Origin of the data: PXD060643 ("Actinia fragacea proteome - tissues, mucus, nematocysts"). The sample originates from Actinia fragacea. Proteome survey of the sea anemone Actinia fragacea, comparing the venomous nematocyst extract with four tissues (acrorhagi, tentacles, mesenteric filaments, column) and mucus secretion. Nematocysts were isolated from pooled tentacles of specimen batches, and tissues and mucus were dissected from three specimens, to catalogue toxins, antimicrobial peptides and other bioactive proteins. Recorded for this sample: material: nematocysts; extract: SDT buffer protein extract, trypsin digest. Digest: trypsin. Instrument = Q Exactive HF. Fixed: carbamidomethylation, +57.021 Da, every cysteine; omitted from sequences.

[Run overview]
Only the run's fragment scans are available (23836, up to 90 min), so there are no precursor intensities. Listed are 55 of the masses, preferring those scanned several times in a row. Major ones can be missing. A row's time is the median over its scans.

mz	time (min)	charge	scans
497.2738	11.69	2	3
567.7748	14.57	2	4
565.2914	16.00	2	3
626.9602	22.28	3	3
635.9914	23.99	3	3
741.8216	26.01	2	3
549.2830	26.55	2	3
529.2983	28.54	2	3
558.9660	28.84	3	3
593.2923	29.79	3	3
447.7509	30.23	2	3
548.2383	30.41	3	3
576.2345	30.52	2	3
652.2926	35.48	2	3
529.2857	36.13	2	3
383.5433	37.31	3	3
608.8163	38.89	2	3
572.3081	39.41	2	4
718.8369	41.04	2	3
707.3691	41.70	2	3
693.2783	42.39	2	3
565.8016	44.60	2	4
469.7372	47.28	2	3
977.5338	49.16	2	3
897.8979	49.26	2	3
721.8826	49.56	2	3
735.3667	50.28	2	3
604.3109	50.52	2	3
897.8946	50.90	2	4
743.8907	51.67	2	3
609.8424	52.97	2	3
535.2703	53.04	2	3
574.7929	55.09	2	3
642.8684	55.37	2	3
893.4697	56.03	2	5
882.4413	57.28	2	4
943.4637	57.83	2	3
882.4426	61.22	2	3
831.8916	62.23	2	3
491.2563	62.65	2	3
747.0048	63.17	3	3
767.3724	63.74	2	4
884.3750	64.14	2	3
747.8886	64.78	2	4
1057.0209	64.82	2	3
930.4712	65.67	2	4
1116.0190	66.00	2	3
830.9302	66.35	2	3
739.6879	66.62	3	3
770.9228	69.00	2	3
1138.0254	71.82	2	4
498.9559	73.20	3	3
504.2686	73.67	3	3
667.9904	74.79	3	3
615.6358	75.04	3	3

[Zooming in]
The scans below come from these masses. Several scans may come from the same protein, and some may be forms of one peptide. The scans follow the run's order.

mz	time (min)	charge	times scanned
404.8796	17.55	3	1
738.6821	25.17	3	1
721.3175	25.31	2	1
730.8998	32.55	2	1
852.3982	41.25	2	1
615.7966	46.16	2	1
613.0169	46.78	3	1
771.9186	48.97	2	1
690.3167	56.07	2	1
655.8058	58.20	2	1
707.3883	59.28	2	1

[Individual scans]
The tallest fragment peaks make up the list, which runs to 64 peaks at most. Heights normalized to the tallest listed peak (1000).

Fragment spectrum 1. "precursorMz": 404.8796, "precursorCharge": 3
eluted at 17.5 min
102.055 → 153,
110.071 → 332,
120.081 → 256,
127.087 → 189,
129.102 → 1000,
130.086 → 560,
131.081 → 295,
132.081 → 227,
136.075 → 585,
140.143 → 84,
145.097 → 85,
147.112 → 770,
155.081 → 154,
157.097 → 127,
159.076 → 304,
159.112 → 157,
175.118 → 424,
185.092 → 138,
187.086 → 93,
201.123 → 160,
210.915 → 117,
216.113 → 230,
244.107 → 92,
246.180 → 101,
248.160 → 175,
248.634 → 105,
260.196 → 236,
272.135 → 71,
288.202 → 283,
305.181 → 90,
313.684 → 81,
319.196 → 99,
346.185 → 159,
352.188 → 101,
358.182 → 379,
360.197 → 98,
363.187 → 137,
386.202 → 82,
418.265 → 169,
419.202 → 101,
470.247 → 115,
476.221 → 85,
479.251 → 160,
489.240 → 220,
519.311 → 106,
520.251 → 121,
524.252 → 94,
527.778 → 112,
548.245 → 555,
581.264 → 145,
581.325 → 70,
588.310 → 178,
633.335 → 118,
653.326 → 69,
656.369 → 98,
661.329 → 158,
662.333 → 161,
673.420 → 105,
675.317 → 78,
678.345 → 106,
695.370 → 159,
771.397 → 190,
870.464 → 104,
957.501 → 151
Peptide call: TGPSVDHTLGTK (0.99)
From: MAM and LDL-receptor class A domain-containing protein 2-like (LOC116297172, A0A6P8I808, Actinia tenebrosa)
Peak identities: 147.112 [y1], 248.160 [y2], 305.181 [y3], 418.265 [y4], 519.311 [y5], 656.369 [y6], 771.397 [y7], 386.202 [y7^2], 870.464 [y8], 957.501 [y9], 479.251 [y9^2], 527.778 [y10^2], 352.188 [y10^3], 159.076 [b2], 129.102 [y1-H2O], 130.086 [y1-NH3], 201.123 [y4-NH3^2], 470.247 [y9-H2O^2], 131.081 [a2], 110.071 [immonium H]

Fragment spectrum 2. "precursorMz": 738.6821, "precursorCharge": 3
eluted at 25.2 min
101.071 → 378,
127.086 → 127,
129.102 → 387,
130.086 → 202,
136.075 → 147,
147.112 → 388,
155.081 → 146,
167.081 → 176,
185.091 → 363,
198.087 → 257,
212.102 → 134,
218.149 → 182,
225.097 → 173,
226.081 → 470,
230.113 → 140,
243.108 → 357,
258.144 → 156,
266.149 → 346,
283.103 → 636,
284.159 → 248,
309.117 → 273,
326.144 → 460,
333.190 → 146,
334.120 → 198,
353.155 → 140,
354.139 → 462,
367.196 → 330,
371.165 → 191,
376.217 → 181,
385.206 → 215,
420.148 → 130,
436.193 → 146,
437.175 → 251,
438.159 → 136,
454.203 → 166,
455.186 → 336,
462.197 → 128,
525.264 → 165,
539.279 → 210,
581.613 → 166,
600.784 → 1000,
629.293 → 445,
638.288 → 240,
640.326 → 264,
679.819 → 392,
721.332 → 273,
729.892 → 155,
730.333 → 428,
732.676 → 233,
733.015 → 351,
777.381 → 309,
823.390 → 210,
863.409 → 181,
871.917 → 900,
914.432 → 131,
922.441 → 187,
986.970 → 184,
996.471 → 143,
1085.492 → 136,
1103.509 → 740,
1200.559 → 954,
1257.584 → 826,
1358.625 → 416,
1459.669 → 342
Peptide call: QNGATPSVTTGPPNDHTYGTAK (0.90)
From: MAM and LDL-receptor class A domain-containing protein 2-like (LOC116297172, A0A6P8I808, Actinia tenebrosa)
Peak identities: 147.112 [y1], 218.149 [y2], 376.217 [y4], 539.279 [y5], 640.326 [y6], 777.381 [y7], 1103.509 [y10], 1200.559 [y11], 600.784 [y11^2], 1257.584 [y12], 629.293 [y12^2], 1358.625 [y13], 679.819 [y13^2], 1459.669 [y14], 730.333 [y14^2], 823.390 [y16^2], 871.917 [y17^2], 922.441 [y18^2], 243.108 [b2], 371.165 [b4], 129.102 [y1-H2O], 130.086 [y1-NH3], 1085.492 [y10-H2O], 721.332 [y14-H2O^2], 863.409 [y17-NH3^2], 225.097 [b2-H2O], 226.081 [b2-NH3], 283.103 [b3-NH3], 353.155 [b4-H2O], 354.139 [b4-NH3], 454.203 [b5-H2O], 455.186 [b5-NH3], 638.288 [b7-H2O], 996.471 [b11-H2O], 101.071 [a1], 732.676 [p-H2O^3], 127.086 [internal-GP-CO], 155.081 [internal-GP], 167.081 [internal-PS-H2O], 185.091 [internal-PS], 212.102 [internal-PN], 230.113 [internal-GAT], 266.149 [internal-PSV-H2O], 284.159 [internal-PSV], 385.206 [internal-TPSV], 136.075 [immonium Y], 733.015 [p-H2O^3 M+1]

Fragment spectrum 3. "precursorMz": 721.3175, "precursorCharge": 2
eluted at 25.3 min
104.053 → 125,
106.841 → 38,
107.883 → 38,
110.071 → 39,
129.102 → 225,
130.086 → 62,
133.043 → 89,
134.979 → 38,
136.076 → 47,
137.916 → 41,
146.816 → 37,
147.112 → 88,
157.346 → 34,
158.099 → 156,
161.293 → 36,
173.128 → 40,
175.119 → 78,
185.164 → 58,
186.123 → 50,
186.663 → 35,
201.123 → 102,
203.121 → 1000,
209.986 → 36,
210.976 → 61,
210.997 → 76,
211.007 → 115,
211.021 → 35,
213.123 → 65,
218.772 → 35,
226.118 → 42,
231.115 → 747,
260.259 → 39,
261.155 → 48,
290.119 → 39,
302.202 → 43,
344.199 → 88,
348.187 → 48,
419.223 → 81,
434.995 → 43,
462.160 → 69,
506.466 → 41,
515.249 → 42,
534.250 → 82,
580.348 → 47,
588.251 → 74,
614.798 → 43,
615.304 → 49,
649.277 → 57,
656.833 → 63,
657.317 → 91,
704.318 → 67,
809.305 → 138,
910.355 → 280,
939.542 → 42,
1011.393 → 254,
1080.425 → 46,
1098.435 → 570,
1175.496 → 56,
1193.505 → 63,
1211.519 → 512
Peptide call: MVLSTTCDDASNK (0.99)
From: MAM and LDL-receptor class A domain-containing protein 2-like (LOC116297172, A0A6P8I808, Actinia tenebrosa)
Peak identities: 147.112 [y1], 261.155 [y2], 348.187 [y3], 419.223 [y4], 534.250 [y5], 649.277 [y6], 809.305 [y7], 910.355 [y8], 1011.393 [y9], 1098.435 [y10], 1211.519 [y11], 231.115 [b2], 344.199 [b3], 129.102 [y1-H2O], 130.086 [y1-NH3], 1080.425 [y10-H2O], 1193.505 [y11-H2O], 203.121 [a2], 173.128 [internal-LS-CO], 201.123 [internal-LS], 104.053 [immonium M], 133.043 [immonium C(cam)]

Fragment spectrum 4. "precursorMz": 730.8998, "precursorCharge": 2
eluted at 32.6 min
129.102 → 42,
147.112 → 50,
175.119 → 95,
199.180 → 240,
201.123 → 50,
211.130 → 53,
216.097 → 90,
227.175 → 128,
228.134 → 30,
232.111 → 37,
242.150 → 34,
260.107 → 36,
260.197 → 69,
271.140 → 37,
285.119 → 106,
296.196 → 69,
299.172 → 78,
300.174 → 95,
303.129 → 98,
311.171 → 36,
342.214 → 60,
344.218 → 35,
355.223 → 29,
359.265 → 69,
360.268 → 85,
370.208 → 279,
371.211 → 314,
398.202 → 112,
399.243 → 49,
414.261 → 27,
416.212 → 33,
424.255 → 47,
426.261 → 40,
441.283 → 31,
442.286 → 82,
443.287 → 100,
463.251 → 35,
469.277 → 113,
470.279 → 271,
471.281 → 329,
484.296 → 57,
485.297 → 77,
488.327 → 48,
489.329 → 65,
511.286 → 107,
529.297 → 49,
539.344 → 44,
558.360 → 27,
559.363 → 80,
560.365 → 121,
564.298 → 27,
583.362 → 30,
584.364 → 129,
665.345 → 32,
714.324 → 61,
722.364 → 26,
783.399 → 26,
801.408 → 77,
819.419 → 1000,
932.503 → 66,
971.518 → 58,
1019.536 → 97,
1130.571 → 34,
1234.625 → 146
Peptide call: IISQSIPGTTGTTGK (0.99)
From: MAM and LDL-receptor class A domain-containing protein 2-like (LOC116297172, A0A6P8I808, Actinia tenebrosa)
Peak identities: 147.112 [y1], 463.251 [y5], 564.298 [y6], 665.345 [y7], 722.364 [y8], 819.419 [y9], 932.503 [y10], 1019.536 [y11], 1234.625 [y13], 227.175 [b2], 529.297 [b5], 129.102 [y1-H2O], 801.408 [y9-H2O], 1130.571 [y12-NH3], 296.196 [b3-H2O], 424.255 [b4-H2O], 511.286 [b5-H2O], 199.180 [a2], 285.119 [internal-SQS-H2O], 303.129 [internal-SQS], 416.212 [internal-ISQS]

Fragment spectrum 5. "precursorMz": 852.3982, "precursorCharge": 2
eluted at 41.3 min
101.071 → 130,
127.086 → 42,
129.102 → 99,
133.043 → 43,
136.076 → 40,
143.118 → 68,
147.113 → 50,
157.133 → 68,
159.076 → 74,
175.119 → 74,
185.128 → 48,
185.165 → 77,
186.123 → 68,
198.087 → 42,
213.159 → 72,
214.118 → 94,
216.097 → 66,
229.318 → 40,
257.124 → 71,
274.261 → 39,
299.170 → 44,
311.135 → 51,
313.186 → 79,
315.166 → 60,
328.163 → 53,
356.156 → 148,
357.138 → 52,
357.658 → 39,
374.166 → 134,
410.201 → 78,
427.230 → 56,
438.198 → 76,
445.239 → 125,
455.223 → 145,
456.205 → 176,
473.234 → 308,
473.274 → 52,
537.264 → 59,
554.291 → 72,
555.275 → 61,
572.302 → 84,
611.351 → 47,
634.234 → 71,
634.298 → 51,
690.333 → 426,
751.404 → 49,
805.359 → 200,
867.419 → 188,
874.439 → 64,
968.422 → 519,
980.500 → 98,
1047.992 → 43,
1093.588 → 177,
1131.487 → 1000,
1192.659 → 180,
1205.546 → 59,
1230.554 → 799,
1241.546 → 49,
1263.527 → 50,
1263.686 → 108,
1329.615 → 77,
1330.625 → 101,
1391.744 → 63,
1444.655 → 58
Peptide call: TGTNVVYYDGCGQLR isolated at M+1 (0.99)
From: MAM and LDL-receptor class A domain-containing protein 2-like (LOC116297172, A0A6P8I808, Actinia tenebrosa)
Peak identities: 175.119 [y1], 690.333 [y6], 805.359 [y7], 968.422 [y8], 1131.487 [y9], 1230.554 [y10], 1329.615 [y11], 159.076 [b2], 374.166 [b4], 473.234 [b5], 572.302 [b6], 356.156 [b4-H2O], 357.138 [b4-NH3], 455.223 [b5-H2O], 456.205 [b5-NH3], 554.291 [b6-H2O], 555.275 [b6-NH3], 445.239 [a5], 186.123 [internal-NV-CO], 198.087 [internal-TN-H2O], 214.118 [internal-NV], 216.097 [internal-TN], 299.170 [internal-GQL], 313.186 [internal-NVV], 315.166 [internal-TNV], 101.071 [immonium Q], 133.043 [immonium C(cam)], 136.076 [immonium Y], 1330.625 [y11 M+1]

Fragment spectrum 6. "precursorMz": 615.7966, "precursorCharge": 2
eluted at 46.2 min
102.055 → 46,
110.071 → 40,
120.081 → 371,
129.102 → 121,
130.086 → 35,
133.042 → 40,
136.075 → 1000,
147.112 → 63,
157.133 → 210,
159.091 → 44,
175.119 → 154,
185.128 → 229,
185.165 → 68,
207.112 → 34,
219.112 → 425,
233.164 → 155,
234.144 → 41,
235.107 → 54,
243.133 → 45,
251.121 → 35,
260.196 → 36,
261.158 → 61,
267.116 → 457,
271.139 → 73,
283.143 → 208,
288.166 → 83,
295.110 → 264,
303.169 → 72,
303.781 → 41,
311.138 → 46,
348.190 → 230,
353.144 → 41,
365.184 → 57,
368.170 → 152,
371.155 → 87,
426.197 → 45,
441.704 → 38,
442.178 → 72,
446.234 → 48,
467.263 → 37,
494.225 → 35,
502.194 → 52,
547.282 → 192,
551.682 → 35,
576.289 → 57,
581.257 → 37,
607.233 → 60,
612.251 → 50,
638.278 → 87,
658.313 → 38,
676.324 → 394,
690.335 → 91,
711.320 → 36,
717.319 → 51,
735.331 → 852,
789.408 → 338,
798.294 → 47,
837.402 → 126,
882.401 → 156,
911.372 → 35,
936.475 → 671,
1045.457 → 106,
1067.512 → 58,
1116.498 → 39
Peptide call: YMFIETSAP(+15.99)R (0.90)
From: MAM and LDL-receptor class A domain-containing protein 2-like (LOC116297172, A0A6P8I808, Actinia tenebrosa)
Peak identities: 175.119 [y1], 288.166 [y2], 446.234 [y4], 547.282 [y5], 676.324 [y6], 789.408 [y7], 936.475 [y8], 1067.512 [y9], 295.110 [b2], 442.178 [b3], 271.139 [y2-NH3], 658.313 [y6-H2O], 267.116 [a2], 233.164 [internal-FI-CO], 243.133 [internal-IE], 261.158 [internal-FI], 102.055 [immonium E], 120.081 [immonium F], 136.075 [immonium Y]

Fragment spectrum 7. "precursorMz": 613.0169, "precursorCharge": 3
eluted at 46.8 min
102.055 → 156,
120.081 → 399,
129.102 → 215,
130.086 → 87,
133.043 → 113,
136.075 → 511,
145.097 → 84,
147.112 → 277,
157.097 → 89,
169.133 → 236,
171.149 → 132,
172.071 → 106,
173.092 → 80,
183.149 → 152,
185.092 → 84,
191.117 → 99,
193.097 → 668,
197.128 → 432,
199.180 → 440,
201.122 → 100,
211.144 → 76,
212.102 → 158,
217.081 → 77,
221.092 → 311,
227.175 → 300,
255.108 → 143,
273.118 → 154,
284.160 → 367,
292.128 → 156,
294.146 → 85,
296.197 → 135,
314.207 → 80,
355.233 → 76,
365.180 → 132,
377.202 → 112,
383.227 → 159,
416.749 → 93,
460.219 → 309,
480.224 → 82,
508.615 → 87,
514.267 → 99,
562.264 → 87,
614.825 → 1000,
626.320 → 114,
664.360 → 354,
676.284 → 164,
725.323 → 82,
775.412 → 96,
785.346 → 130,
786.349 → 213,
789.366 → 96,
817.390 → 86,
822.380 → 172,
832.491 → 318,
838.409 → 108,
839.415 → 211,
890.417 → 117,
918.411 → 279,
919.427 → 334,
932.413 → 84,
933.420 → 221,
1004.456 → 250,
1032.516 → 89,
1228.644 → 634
Peptide call: LLSPVVPVSSR(+14.02)PGNCLK (0.35)
From: MAM and LDL-receptor class A domain-containing protein 2-like (LOC116297172, A0A6P8I808, Actinia tenebrosa), if the peptide is right
Peak identities: 147.112 [y1], 1032.516 [y9], 1228.644 [y11], 614.825 [y11^2], 664.360 [y12^2], 508.615 [y14^3], 227.175 [b2], 314.207 [b3], 129.102 [y1-H2O], 130.086 [y1-NH3], 296.197 [b3-H2O], 199.180 [a2], 284.160 [internal-SPV], 383.227 [internal-SPVV], 133.043 [immonium C(cam)]

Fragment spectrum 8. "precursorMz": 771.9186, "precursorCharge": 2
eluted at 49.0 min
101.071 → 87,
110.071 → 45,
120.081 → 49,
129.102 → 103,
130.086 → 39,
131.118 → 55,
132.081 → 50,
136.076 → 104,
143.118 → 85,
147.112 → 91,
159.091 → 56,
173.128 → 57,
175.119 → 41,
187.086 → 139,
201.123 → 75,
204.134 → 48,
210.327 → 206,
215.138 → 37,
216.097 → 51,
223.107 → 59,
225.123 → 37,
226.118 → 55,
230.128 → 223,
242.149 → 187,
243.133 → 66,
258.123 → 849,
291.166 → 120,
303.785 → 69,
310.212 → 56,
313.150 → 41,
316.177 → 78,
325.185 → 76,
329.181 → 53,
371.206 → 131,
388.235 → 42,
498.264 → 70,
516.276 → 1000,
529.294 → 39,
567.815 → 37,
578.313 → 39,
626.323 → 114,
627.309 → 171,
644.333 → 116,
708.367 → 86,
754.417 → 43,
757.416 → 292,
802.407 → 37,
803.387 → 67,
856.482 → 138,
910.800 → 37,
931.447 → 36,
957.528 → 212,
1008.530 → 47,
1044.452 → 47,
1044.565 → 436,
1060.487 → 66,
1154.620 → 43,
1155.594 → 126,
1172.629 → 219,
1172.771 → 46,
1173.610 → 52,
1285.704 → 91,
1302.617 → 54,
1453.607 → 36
Peptide call: AWLQSTVIQPQSGK (0.99)
From: MAM and LDL-receptor class A domain-containing protein 2-like (LOC116297172, A0A6P8I808, Actinia tenebrosa)
Peak identities: 147.112 [y1], 204.134 [y2], 291.166 [y3], 516.276 [y5], 644.333 [y6], 757.416 [y7], 856.482 [y8], 957.528 [y9], 1044.565 [y10], 1172.629 [y11], 1285.704 [y12], 258.123 [b2], 371.206 [b3], 129.102 [y1-H2O], 130.086 [y1-NH3], 498.264 [y5-H2O], 626.323 [y6-H2O], 627.309 [y6-NH3], 1154.620 [y11-H2O], 1155.594 [y11-NH3], 230.128 [a2], 173.128 [internal-TV-CO], 201.123 [internal-TV], 216.097 [internal-QS], 226.118 [internal-QP], 242.149 [internal-LQ], 313.150 [internal-PQS], 329.181 [internal-LQS], 101.071 [immonium Q], 159.091 [immonium W]
Further peaks fit a co-eluting peptide: IEELEQELEQER [z=2] - 175.119 [y1], 243.133 [b2], 803.387 [y6], 931.447 [y7], 1060.487 [y8], 1302.617 [y10]

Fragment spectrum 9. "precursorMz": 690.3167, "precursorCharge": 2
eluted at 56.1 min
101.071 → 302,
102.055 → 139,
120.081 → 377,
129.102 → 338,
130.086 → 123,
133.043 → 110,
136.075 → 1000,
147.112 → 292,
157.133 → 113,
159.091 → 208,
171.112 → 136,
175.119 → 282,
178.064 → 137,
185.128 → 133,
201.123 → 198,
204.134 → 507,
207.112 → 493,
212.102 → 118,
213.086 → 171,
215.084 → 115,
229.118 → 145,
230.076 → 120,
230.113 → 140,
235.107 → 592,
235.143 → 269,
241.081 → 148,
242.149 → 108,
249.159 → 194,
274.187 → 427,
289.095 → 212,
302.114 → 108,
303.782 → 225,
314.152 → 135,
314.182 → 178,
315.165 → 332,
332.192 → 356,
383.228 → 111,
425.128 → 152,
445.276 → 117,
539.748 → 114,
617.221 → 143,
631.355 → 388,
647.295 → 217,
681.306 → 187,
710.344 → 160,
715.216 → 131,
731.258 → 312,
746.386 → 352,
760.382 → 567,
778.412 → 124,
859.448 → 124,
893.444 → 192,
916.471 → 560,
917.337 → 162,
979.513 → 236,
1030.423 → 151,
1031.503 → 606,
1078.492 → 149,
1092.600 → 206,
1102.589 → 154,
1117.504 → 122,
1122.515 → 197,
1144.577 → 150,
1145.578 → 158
Peptide call: QEDNFDWLQGK (0.99)
From: MAM and LDL-receptor class A domain-containing protein 2-like (LOC116297172, A0A6P8I808, Actinia tenebrosa)
Peak identities: 147.112 [y1], 204.134 [y2], 332.192 [y3], 445.276 [y4], 631.355 [y5], 746.386 [y6], 893.444 [y7], 1122.515 [y9], 129.102 [y1-H2O], 130.086 [y1-NH3], 314.182 [y3-H2O], 315.165 [y3-NH3], 241.081 [b2-NH3], 617.221 [b5-NH3], 731.258 [b6-H2O], 917.337 [b7-H2O], 1030.423 [b8-H2O], 101.071 [a1], 230.113 [a2], 681.306 [p-H2O^2], 102.055 [immonium E], 120.081 [immonium F], 159.091 [immonium W]

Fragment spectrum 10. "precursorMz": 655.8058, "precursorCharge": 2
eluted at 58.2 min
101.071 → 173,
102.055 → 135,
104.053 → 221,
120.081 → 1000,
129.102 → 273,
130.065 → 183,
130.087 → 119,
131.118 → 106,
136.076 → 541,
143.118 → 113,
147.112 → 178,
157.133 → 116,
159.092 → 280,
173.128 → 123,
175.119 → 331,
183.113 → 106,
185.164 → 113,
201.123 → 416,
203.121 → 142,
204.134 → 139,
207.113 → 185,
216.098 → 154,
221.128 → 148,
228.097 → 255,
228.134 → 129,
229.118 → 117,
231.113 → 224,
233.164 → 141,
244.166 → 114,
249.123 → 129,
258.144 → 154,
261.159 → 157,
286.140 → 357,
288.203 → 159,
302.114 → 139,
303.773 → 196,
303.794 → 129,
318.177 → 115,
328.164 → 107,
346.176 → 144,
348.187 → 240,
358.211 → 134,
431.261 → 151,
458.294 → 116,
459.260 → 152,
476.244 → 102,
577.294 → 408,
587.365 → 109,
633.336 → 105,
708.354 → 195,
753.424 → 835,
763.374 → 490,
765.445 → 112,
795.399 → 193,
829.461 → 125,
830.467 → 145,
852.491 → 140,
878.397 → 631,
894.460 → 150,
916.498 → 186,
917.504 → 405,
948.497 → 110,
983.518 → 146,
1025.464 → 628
Peptide call: GDIFDWTQGSGK (0.99)
From: MAM and LDL-receptor class A domain-containing protein 2-like (LOC116297172, A0A6P8I808, Actinia tenebrosa)
Peak identities: 147.112 [y1], 204.134 [y2], 348.187 [y4], 476.244 [y5], 577.294 [y6], 763.374 [y7], 878.397 [y8], 1025.464 [y9], 286.140 [b3], 129.102 [y1-H2O], 130.087 [y1-NH3], 258.144 [a3], 101.071 [immonium Q], 120.081 [immonium F], 159.092 [immonium W]
Further peaks fit a co-eluting peptide: TPFLVPSPVPTR [z=2] - 175.119 [y1], 346.176 [b3], 459.260 [b4], 753.424 [y7], 852.491 [y8]

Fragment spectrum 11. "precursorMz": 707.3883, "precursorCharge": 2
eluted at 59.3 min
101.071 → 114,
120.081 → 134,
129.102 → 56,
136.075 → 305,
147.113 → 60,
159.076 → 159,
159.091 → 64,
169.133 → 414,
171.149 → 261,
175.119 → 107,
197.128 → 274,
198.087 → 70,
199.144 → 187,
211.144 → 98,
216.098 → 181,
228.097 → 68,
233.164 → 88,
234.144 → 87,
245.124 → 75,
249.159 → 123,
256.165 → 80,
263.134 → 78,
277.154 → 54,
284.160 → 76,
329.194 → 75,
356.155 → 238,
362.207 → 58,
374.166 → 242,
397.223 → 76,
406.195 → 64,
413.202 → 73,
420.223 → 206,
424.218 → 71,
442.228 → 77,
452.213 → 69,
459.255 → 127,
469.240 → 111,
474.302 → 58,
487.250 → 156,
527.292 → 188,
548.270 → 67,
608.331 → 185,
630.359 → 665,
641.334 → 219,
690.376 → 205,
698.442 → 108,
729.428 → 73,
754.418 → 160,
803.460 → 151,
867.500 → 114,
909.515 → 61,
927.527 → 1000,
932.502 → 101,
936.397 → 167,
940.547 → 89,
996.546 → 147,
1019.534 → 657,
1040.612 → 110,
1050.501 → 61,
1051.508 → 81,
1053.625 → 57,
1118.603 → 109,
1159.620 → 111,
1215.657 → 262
Peptide call: TGSQLPTVPIWSK (0.99)
From: MAM and LDL-receptor class A domain-containing protein 2-like (LOC116297172, A0A6P8I808, Actinia tenebrosa)
Peak identities: 147.113 [y1], 234.144 [y2], 420.223 [y3], 630.359 [y5], 729.428 [y6], 927.527 [y8], 1040.612 [y9], 159.076 [b2], 374.166 [b4], 487.250 [b5], 129.102 [y1-H2O], 909.515 [y8-H2O], 228.097 [b3-H2O], 356.155 [b4-H2O], 469.240 [b5-H2O], 459.255 [a5], 397.223 [internal-PIW], 101.071 [immonium Q], 159.091 [immonium W]
Further peaks fit a co-eluting peptide: VVYLNQPIEVLK [z=2] - 199.144 [b2], 362.207 [b3], 698.442 [y6], 940.547 [y8], 1053.625 [y9]

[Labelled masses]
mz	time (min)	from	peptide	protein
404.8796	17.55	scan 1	TGPSVDHTLGTK	MAM and LDL-receptor class A domain-containing protein 2-like (A0A6P8I808)
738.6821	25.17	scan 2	QNGATPSVTTGPPNDHTYGTAK	MAM and LDL-receptor class A domain-containing protein 2-like (A0A6P8I808)
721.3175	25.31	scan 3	MVLSTTCDDASNK	MAM and LDL-receptor class A domain-containing protein 2-like (A0A6P8I808)
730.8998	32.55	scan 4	IISQSIPGTTGTTGK	MAM and LDL-receptor class A domain-containing protein 2-like (A0A6P8I808)
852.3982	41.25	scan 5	TGTNVVYYDGCGQLR isolated at M+1	MAM and LDL-receptor class A domain-containing protein 2-like (A0A6P8I808)
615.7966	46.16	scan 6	YMFIETSAP(+15.99)R	MAM and LDL-receptor class A domain-containing protein 2-like (A0A6P8I808)
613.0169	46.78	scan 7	LLSPVVPVSSR(+14.02)PGNCLK (only a guess)	MAM and LDL-receptor class A domain-containing protein 2-like (A0A6P8I808), if the peptide is right
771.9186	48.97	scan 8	AWLQSTVIQPQSGK	MAM and LDL-receptor class A domain-containing protein 2-like (A0A6P8I808)
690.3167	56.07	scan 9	QEDNFDWLQGK	MAM and LDL-receptor class A domain-containing protein 2-like (A0A6P8I808)
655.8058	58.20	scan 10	GDIFDWTQGSGK	MAM and LDL-receptor class A domain-containing protein 2-like (A0A6P8I808)
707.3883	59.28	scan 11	TGSQLPTVPIWSK	MAM and LDL-receptor class A domain-containing protein 2-like (A0A6P8I808)

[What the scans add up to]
- Scans 1, 2, 3, 4, 5, 6, 8, 9, 10 and 11: 10 peptides of MAM and LDL-receptor class A domain-containing protein 2-like (LOC116297172, A0A6P8I808, Actinia tenebrosa). These scans cover residues 753-767, 1032-1042, 1292-1306, 1381-1393, 1586-1599, 2068-2089, 3285-3294, 3797-3808, 4654-4666 and 4736-4747 of its 9520 residues. Scan 7 may belong here too.